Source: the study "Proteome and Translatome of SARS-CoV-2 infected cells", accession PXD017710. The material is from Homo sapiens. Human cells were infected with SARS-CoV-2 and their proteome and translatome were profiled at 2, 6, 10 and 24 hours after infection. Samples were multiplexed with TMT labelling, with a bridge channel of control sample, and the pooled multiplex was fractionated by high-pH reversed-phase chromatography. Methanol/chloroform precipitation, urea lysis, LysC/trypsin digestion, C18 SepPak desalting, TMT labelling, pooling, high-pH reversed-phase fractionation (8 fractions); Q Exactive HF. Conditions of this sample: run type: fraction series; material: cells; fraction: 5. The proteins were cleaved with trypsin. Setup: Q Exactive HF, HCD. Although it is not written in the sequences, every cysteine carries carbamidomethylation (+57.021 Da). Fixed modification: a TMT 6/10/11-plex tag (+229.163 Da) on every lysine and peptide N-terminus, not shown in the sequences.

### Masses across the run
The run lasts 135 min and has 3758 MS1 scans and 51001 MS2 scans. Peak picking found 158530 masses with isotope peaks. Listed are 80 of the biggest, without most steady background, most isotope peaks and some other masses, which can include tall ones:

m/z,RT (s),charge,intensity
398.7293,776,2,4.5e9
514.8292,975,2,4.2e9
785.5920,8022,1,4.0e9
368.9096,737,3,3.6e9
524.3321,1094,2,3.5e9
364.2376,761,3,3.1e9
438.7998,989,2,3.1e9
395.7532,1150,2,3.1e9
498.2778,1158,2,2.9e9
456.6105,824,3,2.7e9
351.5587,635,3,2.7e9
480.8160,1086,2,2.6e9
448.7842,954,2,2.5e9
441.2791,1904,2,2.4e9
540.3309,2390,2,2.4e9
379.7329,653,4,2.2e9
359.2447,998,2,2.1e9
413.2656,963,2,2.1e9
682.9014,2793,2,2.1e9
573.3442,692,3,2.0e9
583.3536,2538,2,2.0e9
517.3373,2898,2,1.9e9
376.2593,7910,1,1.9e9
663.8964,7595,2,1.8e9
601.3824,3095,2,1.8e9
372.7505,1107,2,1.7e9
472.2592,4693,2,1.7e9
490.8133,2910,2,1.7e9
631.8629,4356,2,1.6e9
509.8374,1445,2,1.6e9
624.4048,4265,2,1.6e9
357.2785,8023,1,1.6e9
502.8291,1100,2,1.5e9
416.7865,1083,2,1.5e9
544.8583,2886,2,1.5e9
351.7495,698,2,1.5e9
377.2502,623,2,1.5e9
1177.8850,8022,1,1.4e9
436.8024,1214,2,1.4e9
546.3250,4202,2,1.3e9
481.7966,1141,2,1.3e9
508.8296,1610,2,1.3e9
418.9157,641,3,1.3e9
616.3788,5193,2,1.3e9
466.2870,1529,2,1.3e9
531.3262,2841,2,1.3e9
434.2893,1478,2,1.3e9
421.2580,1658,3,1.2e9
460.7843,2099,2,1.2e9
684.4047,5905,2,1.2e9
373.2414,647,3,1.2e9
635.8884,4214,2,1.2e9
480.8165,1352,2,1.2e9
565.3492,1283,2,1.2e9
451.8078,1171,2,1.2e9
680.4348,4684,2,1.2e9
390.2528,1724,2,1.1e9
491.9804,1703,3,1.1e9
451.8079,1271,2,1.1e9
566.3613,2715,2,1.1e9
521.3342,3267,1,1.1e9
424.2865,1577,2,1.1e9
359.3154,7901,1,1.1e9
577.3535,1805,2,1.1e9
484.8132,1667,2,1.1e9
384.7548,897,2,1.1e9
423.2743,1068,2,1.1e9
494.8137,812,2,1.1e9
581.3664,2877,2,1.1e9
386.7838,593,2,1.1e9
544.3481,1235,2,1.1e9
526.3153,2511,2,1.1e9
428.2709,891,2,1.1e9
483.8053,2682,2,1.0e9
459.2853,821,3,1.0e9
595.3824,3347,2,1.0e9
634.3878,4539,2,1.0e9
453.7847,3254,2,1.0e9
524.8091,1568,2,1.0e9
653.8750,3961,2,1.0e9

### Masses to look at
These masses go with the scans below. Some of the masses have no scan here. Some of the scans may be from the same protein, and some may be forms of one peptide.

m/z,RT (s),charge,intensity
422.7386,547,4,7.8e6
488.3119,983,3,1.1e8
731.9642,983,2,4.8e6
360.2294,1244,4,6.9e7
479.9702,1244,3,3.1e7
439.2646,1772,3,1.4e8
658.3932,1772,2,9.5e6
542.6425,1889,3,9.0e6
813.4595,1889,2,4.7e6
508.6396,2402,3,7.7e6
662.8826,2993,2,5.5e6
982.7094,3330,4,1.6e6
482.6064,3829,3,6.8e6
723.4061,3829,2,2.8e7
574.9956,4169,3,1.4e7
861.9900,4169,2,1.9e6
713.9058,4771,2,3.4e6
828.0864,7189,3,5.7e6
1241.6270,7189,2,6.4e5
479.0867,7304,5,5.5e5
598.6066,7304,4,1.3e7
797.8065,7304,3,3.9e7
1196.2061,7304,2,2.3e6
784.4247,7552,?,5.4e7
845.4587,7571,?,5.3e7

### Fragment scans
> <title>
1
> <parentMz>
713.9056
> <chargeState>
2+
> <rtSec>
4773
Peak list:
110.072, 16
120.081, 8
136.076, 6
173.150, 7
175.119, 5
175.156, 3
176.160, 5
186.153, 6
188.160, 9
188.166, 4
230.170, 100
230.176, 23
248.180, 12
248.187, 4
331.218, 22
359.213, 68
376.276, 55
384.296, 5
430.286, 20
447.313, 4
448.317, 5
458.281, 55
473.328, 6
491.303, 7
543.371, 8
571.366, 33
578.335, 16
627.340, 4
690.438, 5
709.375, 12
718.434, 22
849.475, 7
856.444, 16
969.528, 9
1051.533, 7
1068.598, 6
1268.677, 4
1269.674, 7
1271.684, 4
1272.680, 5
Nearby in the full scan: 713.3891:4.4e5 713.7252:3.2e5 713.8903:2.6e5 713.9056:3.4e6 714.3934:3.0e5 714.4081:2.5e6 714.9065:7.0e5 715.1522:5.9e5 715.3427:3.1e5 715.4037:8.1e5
Fragment matches: 376.276 y1 +K | 491.303 y2 +D | 578.335 y3 +S | 709.375 y4 +M | 856.444 y5 +F | 969.528 y6 +I | 1068.598 y7 +V | 359.213 b1 +E | 458.281 b2 +V | 571.366 b3 +I | 718.434 b4 +F | 849.475 b5 +M | 1051.533 b7 +SD | 331.218 a1 | 430.286 a2 | 543.371 a3 | 690.438 a4 | 120.081 immonium F | 230.170 intact tag
Interpretation: EVIFMSDK
Reliability: 0.99
Competing matches: nothing close
Source protein: Deoxycytidylate deaminase (DCTD, P32321)

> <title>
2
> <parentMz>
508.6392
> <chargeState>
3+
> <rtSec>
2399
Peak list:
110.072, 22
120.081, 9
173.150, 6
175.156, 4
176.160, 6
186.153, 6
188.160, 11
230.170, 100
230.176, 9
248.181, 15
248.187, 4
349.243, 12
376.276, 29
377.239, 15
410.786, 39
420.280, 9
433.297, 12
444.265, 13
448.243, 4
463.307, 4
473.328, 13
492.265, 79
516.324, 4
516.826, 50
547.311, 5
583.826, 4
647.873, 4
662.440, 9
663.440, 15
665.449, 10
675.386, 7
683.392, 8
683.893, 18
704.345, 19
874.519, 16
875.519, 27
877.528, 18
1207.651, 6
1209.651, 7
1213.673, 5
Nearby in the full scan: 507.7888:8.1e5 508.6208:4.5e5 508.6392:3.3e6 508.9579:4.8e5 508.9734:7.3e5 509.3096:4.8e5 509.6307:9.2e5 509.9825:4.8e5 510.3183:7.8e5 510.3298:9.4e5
Fragment matches: 376.276 y1 +K | 410.786 y3++ +SK | 516.826 y5++ +PD | 377.239 b1 +F | 492.265 b2 +D | 704.345 b4 +PD | 349.243 a1 | 120.081 immonium F | 230.170 intact tag
Interpretation: FDPDSKK
Reliability: 0.95
Competing matches: nothing close
Source protein: Endoplasmic reticulum junction formation protein lunapark (LNPK, Q9C0E8)

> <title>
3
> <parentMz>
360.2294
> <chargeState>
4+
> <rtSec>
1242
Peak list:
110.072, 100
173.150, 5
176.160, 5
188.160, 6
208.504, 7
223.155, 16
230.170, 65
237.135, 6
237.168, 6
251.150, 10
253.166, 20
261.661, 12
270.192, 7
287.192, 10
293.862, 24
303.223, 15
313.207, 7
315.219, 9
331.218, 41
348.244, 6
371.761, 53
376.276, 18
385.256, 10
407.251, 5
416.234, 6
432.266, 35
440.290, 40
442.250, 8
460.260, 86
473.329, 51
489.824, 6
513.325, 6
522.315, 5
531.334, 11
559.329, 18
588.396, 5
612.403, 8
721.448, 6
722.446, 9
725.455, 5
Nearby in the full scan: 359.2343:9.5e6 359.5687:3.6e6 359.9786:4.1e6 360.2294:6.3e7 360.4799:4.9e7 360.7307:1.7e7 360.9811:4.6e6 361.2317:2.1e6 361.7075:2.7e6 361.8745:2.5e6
Fragment matches: 376.276 y1 +K | 473.329 y2 +P | 237.168 y2++ | 315.219 y3++ +R | 371.761 y4++ +I | 440.290 y5++ +H | 293.862 y5+++ | 489.824 y6++ +V | 331.218 b1 +T | 460.260 b2 +E | 559.329 b3 +V | 612.403 y3-NH3 | 442.250 b2-H2O | 303.223 a1 | 432.266 a2 | 531.334 a3 | 223.155 internal HI-CO | 237.135 internal VH | 251.150 internal HI | 270.192 internal IR | 407.251 internal HIR | 110.072 immonium H | 230.170 intact tag
Interpretation: TEVHIRPK
Reliability: 0.99
Competing matches: nothing close
Source protein: Cytosol aminopeptidase (LAP3, P28838)

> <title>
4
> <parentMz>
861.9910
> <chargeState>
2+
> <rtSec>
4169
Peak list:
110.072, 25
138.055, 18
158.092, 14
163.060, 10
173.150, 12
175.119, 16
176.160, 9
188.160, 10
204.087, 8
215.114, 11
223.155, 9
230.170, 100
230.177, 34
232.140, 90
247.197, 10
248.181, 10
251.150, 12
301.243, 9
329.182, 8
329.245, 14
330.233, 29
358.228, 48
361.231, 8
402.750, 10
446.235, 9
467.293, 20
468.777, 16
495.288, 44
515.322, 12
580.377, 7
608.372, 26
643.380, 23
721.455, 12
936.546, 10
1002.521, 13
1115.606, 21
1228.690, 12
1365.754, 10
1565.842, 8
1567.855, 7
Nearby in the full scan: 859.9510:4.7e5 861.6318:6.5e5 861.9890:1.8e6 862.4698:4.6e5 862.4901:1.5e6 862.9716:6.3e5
Fragment matches: 175.119 y1 +R | 232.140 y2 +G | 446.235 y4 +VD | 1002.521 y9 | 1115.606 y10 +L | 1228.690 y11 +L | 1365.754 y12 +H | 358.228 b1 +Q | 495.288 b2 +H | 608.372 b3 +L | 721.455 b4 +L | 936.546 b6 +TN | 468.777 b6++ | 158.092 y1-NH3 | 215.114 y2-NH3 | 330.233 a1 | 467.293 a2 | 580.377 a3 | 223.155 internal HL-CO | 251.150 internal HL | 329.182 internal LTN | 110.072 immonium H | 230.170 intact tag
Interpretation: QHLLTNLVEVDGR
Reliability: 0.99
Competing matches: nothing close
Source protein: sn-1-specific diacylglycerol lipase ABHD11 (ABHD11, Q8NFV4)

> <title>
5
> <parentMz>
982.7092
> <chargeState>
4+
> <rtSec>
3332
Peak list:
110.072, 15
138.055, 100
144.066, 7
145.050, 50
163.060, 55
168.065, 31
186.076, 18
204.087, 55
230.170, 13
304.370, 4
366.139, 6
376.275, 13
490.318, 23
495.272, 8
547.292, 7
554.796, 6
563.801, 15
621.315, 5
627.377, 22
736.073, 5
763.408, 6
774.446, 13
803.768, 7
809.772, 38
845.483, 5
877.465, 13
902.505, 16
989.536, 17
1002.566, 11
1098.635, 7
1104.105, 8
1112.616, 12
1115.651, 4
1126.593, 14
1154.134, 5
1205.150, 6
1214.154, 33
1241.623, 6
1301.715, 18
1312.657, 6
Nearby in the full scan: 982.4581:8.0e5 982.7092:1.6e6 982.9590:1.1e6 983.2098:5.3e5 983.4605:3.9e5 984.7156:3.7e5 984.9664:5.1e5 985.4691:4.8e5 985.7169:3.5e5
Fragment matches: 376.275 y1 +K | 490.318 y2 +N | 627.377 y3 +H | 774.446 y4 +F | 845.483 y5 +A | 902.505 y6 +G | 989.536 y7 +S | 495.272 y7++ | 1126.593 y8 +H | 563.801 y8++ | 1241.623 y9 +D | 621.315 y9++ | 1312.657 y10 +A | 1098.635 b9 | 554.796 y8-H2O++ | 138.055 oxonium HexNAc fragment | 144.066 oxonium HexNAc fragment | 168.065 oxonium HexNAc-2H2O | 186.076 oxonium HexNAc-H2O | 204.087 oxonium HexNAc | 366.139 oxonium HexHexNAc | 809.772 Y1+++ | 877.465 Y2+++ | 1112.616 Y0++ | 1214.154 Y1++ | 110.072 immonium H | 230.170 intact tag
Interpretation: N(HexNAc2Hex8)ISGVVLADHSGAFHNK picked at isotope +1
Reliability: 0.90
Competing matches: nothing close
Source protein: Nicastrin (NCSTN, Q92542)

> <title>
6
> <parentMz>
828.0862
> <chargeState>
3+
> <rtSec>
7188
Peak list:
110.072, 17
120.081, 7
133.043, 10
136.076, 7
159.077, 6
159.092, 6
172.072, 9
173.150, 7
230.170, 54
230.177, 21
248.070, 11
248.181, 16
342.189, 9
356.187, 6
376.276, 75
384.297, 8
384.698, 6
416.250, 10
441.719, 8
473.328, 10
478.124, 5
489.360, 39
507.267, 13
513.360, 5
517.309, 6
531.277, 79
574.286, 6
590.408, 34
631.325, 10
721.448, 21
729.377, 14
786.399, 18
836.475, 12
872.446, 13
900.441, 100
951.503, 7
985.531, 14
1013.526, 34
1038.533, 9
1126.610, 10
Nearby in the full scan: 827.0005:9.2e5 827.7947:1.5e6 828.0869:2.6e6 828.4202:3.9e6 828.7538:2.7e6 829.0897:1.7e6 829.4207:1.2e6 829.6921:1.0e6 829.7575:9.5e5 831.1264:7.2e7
Fragment matches: 376.276 y1 +K | 489.360 y2 +L | 590.408 y3 +T | 721.448 y4 +M | 836.475 y5 +D | 951.503 y6 +D | 1038.533 y7 +S | 416.250 b1 +W | 531.277 b2 +D | 729.377 b4 +PT | 786.399 b5 +G | 900.441 b6 +N | 1013.526 b7 +L | 1126.610 b8 +L | 872.446 a6 | 985.531 a7 | 159.077 internal TG | 172.072 internal GN | 248.070 internal SC | 478.124 internal CSDD | 133.043 immonium C(cam) | 159.092 immonium W | 230.170 intact tag
Interpretation: WDPTGNLLASCSDDMTLK
Reliability: 0.99
Competing matches: nothing close
Source protein: F-box-like/WD repeat-containing protein TBL1XR1 (TBL1XR1, Q9BZK7)

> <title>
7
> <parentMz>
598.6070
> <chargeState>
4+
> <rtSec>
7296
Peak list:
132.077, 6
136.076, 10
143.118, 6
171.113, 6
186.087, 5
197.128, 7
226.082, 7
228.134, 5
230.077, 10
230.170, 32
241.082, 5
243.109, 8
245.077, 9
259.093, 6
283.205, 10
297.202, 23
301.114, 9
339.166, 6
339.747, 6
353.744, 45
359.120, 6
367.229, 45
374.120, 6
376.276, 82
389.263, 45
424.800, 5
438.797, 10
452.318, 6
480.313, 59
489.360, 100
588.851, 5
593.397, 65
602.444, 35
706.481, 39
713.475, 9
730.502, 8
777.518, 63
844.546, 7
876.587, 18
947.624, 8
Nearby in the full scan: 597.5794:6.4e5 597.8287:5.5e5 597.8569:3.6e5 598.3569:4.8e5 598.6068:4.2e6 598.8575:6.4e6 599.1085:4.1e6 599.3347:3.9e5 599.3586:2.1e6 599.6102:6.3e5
Fragment matches: 376.276 y1 +K | 489.360 y2 +L | 602.444 y3 +L | 730.502 y4 +Q | 844.546 y5 +N | 367.229 b1 +H | 480.313 b2 +I | 593.397 b3 +L | 297.202 b3++ | 706.481 b4 +L | 353.744 b4++ | 777.518 b5 +A | 389.263 b5++ | 876.587 b6 +V | 438.797 b6++ | 947.624 b7 +A | 588.851 b9++ +ND | 713.475 y4-NH3 | 452.318 a2 | 143.118 internal AV-CO | 171.113 internal AV | 186.087 internal AN | 228.134 internal LN | 230.077 internal ND | 241.082 internal EE-H2O | 243.109 internal NQ | 245.077 internal DE | 259.093 internal EE | 301.114 internal AND | 359.120 internal NDE | 374.120 internal DEE | 230.170 intact tag
Interpretation: HILLAVANDEELNQLLK
Reliability: 0.99
Competing matches: nothing close
Source protein: Core histone macro-H2A.1 (MACROH2A1, O75367) (or a close relative)

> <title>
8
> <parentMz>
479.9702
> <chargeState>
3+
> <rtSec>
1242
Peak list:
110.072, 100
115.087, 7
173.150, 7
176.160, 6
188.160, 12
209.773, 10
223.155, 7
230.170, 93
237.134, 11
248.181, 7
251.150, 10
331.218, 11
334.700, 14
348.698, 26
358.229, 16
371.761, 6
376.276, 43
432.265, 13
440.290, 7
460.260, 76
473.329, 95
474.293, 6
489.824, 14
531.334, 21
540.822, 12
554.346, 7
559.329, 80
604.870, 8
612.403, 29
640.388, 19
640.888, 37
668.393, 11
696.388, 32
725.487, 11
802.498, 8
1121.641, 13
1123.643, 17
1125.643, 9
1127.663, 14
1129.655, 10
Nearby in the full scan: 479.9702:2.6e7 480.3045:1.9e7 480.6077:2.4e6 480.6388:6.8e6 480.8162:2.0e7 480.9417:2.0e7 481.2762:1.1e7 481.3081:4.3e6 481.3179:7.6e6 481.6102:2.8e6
Same neutral mass as scan 3, at another charge and at about the same time. Shared peaks include scan 3's b1, b2, b3, y1, y2, y4++, y5++ and y6++.
Fragment matches: 376.276 y1 +K | 473.329 y2 +P | 371.761 y4++ +IR | 440.290 y5++ +H | 489.824 y6++ +V | 554.346 y7++ +E | 331.218 b1 +T | 460.260 b2 +E | 559.329 b3 +V | 696.388 b4 +H | 348.698 b4++ | 612.403 y3-NH3 | 725.487 y4-NH3 | 432.265 a2 | 531.334 a3 | 668.393 a4 | 474.293 p-NH3+++ | 223.155 internal HI-CO | 237.134 internal VH | 251.150 internal HI | 110.072 immonium H | 230.170 intact tag
Interpretation: TEVHIRPK
Reliability: 0.99
Competing matches: nothing close
Source protein: Cytosol aminopeptidase (LAP3, P28838)

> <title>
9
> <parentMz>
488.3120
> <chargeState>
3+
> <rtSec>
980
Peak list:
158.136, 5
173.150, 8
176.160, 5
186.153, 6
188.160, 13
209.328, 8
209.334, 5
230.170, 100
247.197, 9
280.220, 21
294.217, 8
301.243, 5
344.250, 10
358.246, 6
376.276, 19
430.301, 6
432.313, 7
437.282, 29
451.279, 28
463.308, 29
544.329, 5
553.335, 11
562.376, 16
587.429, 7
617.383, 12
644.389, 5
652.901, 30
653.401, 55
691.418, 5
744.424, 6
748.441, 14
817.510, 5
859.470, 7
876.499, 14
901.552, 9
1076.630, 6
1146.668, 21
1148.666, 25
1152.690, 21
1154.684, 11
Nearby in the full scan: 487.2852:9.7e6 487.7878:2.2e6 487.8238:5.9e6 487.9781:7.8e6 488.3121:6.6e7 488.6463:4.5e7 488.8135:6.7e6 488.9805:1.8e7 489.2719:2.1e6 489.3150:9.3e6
Fragment matches: 376.276 y1 +K | 463.308 y2 +S | 562.376 y3 +V | 691.418 y4 +E | 748.441 y5 +G | 876.499 y6 +Q | 587.429 b1 +K | 294.217 b1++ | 358.246 b2++ +Q | 901.552 b4 +GE | 451.279 b4++ | 544.329 b6++ +VS | 859.470 y6-NH3 | 230.170 intact tag
Interpretation: KQGEVSK
Reliability: 0.99
Competing matches: nothing close
Source protein: Core histone macro-H2A.1 (MACROH2A1, O75367)

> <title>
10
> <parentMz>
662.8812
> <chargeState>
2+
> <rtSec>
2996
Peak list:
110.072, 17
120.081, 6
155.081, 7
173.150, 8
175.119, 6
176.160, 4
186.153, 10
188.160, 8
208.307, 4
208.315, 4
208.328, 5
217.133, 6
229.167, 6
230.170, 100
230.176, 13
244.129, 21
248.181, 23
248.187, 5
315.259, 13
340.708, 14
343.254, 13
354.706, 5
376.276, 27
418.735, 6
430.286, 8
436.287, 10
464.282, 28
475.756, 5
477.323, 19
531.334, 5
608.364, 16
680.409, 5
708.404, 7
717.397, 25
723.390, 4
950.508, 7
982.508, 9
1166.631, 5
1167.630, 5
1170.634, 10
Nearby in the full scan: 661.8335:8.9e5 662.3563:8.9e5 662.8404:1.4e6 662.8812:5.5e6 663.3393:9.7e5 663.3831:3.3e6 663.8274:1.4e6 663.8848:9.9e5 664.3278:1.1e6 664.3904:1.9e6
Fragment matches: 376.276 y1 +K | 477.323 y2 +T | 608.364 y3 +M | 723.390 y4 +D | 982.508 y7 +STA | 343.254 b1 +L | 430.286 b2 +S | 531.334 b3 +T | 717.397 b5 +AD | 315.259 a1 | 230.170 intact tag
Interpretation: LSTADMTK
Reliability: 0.99
Competing matches: nothing close
Source protein: Cytosol aminopeptidase (LAP3, P28838)

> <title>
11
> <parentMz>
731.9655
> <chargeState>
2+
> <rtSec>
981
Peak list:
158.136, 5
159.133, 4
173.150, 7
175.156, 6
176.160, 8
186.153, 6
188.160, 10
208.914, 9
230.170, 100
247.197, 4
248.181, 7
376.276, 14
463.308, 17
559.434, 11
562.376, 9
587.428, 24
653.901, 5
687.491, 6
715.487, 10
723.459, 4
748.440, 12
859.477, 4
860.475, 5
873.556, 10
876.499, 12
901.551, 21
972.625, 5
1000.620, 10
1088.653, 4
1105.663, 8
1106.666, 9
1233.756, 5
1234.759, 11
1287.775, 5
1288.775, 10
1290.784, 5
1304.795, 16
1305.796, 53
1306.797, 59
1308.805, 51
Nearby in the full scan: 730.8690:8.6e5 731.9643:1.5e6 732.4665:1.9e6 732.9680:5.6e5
Same neutral mass as scan 9, in a different charge state and at about the same time. Shared peaks include scan 9's b1, b4, y1, y2, y3, y5 and y6.
Fragment matches: 376.276 y1 +K | 463.308 y2 +S | 562.376 y3 +V | 748.440 y5 +GE | 876.499 y6 +Q | 587.428 b1 +K | 715.487 b2 +Q | 901.551 b4 +GE | 1000.620 b5 +V | 859.477 y6-NH3 | 559.434 a1 | 687.491 a2 | 873.556 a4 | 972.625 a5 | 230.170 intact tag
Interpretation: KQGEVSK
Reliability: 0.99
Competing matches: nothing close
Source protein: Core histone macro-H2A.1 (MACROH2A1, O75367)

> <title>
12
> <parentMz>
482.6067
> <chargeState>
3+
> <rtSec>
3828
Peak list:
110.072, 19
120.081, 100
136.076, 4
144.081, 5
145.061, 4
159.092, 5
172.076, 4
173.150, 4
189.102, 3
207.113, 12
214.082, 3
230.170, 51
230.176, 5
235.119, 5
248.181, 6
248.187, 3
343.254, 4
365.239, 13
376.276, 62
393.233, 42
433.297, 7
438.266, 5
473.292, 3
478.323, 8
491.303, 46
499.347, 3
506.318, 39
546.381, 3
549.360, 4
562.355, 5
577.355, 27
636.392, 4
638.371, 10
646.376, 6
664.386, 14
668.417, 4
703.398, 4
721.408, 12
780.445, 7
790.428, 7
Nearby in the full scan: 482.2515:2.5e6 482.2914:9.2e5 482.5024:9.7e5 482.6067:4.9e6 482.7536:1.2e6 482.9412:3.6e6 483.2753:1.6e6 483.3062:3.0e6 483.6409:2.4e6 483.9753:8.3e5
Fragment matches: 376.276 y1 +K | 491.303 y2 +D | 638.371 y3 +F | 393.233 b1 +Y | 506.318 b2 +L | 577.355 b3 +A | 664.386 b4 +S | 721.408 b5 +G | 473.292 y2-H2O | 646.376 b4-H2O | 703.398 b5-H2O | 790.428 b6-H2O | 365.239 a1 | 478.323 a2 | 549.360 a3 | 636.392 a4 | 145.061 internal SG | 120.081 immonium F | 136.076 immonium Y | 230.170 intact tag
Interpretation: YLASGSFDK
Reliability: 0.99
Competing matches: nothing close
Source protein: F-box-like/WD repeat-containing protein TBL1XR1 (TBL1XR1, Q9BZK7) (or a close relative)

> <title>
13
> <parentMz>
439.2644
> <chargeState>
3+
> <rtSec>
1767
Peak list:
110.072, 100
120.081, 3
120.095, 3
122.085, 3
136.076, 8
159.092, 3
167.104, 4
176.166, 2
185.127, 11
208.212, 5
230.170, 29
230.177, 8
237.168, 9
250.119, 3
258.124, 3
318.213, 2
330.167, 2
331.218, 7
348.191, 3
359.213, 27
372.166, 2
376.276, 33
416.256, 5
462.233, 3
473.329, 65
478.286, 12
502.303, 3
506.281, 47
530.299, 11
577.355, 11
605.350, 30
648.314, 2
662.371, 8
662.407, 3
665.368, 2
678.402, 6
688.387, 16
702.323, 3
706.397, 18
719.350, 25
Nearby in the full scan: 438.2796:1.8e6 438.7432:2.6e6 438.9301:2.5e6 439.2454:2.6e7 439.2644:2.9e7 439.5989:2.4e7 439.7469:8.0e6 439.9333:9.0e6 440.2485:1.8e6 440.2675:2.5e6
Fragment matches: 376.276 y1 +K | 473.329 y2 +P | 237.168 y2++ | 359.213 b1 +E | 506.281 b2 +F | 605.350 b3 +V | 706.397 b4 +T | 688.387 b4-H2O | 331.218 a1 | 478.286 a2 | 577.355 a3 | 678.402 a4 | 348.191 internal FVT | 110.072 immonium H | 120.081 immonium F | 230.170 intact tag
Interpretation: EFVTHPK
Reliability: 0.99
Competing matches: nothing close
Source protein: Cytosol aminopeptidase (LAP3, P28838)

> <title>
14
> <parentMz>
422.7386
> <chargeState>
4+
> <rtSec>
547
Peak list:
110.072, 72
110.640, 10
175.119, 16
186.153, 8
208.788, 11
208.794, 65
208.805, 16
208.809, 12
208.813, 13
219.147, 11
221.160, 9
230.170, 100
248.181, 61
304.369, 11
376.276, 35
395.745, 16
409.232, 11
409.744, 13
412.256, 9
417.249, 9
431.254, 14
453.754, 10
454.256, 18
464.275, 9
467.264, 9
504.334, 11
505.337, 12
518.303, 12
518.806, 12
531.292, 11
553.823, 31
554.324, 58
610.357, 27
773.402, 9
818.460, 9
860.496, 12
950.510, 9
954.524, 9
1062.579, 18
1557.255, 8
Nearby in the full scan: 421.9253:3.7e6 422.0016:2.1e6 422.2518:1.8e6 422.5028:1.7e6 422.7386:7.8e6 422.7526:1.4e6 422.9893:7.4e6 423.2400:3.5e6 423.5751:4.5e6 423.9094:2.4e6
Fragment matches: none made
Interpretation: not identified

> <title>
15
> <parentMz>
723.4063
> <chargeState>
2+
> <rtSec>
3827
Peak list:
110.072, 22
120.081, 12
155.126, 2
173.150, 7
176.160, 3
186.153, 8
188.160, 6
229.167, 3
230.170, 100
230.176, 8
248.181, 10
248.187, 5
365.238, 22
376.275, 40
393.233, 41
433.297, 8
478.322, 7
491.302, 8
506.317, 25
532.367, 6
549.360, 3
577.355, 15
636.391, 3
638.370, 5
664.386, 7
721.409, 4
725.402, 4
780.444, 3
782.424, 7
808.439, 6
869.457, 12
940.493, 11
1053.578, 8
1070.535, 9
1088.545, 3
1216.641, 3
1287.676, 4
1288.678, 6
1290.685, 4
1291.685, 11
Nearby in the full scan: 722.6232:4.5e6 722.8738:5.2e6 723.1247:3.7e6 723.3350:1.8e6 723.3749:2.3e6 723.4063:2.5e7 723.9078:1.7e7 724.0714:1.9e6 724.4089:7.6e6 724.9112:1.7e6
Same neutral mass as scan 12, at another charge and at about the same time. Shared peaks include that scan's b1, b2, b3, b4, b5, y1, y2 and y3.
Fragment matches: 376.275 y1 +K | 491.302 y2 +D | 638.370 y3 +F | 725.402 y4 +S | 782.424 y5 +G | 869.457 y6 +S | 940.493 y7 +A | 1053.578 y8 +L | 393.233 b1 +Y | 506.317 b2 +L | 577.355 b3 +A | 664.386 b4 +S | 721.409 b5 +G | 808.439 b6 +S | 1070.535 b8 +FD | 365.238 a1 | 478.322 a2 | 549.360 a3 | 636.391 a4 | 780.444 a6 | 120.081 immonium F | 230.170 intact tag
Interpretation: YLASGSFDK
Reliability: 0.99
Competing matches: nothing close
Source protein: F-box-like/WD repeat-containing protein TBL1XR1 (TBL1XR1, Q9BZK7) (or a close relative)

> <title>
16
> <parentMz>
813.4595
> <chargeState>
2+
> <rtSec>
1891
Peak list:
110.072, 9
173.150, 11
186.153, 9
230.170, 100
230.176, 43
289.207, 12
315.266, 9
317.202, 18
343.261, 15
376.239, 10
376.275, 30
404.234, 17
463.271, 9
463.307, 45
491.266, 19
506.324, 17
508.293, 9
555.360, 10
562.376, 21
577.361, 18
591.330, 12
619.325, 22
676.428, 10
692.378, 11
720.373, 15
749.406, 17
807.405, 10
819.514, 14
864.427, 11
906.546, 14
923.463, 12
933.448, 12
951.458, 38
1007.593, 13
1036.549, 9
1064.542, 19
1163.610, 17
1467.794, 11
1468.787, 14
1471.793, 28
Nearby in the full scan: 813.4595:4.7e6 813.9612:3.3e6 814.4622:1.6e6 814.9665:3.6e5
Fragment matches: 376.275 y1 +K | 463.307 y2 +S | 562.376 y3 +V | 819.514 y6 +GSL | 906.546 y7 +S | 1007.593 y8 +T | 317.202 b1 +S | 404.234 b2 +S | 491.266 b3 +S | 619.325 b4 +Q | 720.373 b5 +T | 807.405 b6 +S | 864.427 b7 +G | 951.458 b8 +S | 1064.542 b9 +L | 1163.610 b10 +V | 933.448 b8-H2O | 289.207 a1 | 376.239 a2 | 463.271 a3 | 591.330 a4 | 692.378 a5 | 923.463 a8 | 1036.549 a9 | 230.170 intact tag
Interpretation: SSSQTSGSLVSK
Reliability: 0.99
Competing matches: nothing close
Source protein: CDKN2A-interacting protein (CDKN2AIP, Q9NXV6)

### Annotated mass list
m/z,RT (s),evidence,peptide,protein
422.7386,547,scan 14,not assigned,-
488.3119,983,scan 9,KQGEVSK,MACROH2A1
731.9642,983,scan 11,KQGEVSK,MACROH2A1
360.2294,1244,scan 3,TEVHIRPK,LAP3
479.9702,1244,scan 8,TEVHIRPK,LAP3
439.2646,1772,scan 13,EFVTHPK,LAP3
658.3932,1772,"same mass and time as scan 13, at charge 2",EFVTHPK,LAP3
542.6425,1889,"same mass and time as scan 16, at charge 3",SSSQTSGSLVSK,CDKN2AIP
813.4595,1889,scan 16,SSSQTSGSLVSK,CDKN2AIP
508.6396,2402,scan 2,FDPDSKK,LNPK
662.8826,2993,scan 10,LSTADMTK,LAP3
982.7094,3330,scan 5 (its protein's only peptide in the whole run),N(HexNAc2Hex8)ISGVVLADHSGAFHNK picked at isotope +1,NCSTN (rests on one peptide)
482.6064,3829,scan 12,YLASGSFDK,TBL1XR1 (or a close relative)
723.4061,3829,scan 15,YLASGSFDK,TBL1XR1 (or a close relative)
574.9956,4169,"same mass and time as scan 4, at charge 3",QHLLTNLVEVDGR,ABHD11
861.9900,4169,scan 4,QHLLTNLVEVDGR,ABHD11
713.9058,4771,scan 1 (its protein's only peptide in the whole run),EVIFMSDK,DCTD (rests on one peptide)
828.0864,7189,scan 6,WDPTGNLLASCSDDMTLK,TBL1XR1
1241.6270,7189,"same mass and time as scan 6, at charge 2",WDPTGNLLASCSDDMTLK,TBL1XR1
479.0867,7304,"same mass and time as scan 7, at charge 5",HILLAVANDEELNQLLK,MACROH2A1 (or a close relative)
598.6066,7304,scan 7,HILLAVANDEELNQLLK,MACROH2A1 (or a close relative)
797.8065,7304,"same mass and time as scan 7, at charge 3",HILLAVANDEELNQLLK,MACROH2A1 (or a close relative)
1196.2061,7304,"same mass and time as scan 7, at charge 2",HILLAVANDEELNQLLK,MACROH2A1 (or a close relative)
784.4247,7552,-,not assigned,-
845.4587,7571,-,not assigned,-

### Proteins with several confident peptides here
- Scans 3, 8, 10 and 13: 3 peptides of Cytosol aminopeptidase (LAP3, P28838). These scans cover residues 27-34, 230-237 and 470-476 of its 519 residues.
- Scans 6, 12 and 15: 2 peptides of F-box-like/WD repeat-containing protein TBL1XR1 (TBL1XR1, Q9BZK7). These scans cover residues 357-374 and 456-464 of its 514 residues. 1 of the peptides could also come from a close relative.
- Scans 7, 9 and 11: 2 peptides of Core histone macro-H2A.1 (MACROH2A1, O75367). These scans cover residues 80-96 and 161-167 of its 369 residues. 1 of the peptides could also come from a close relative.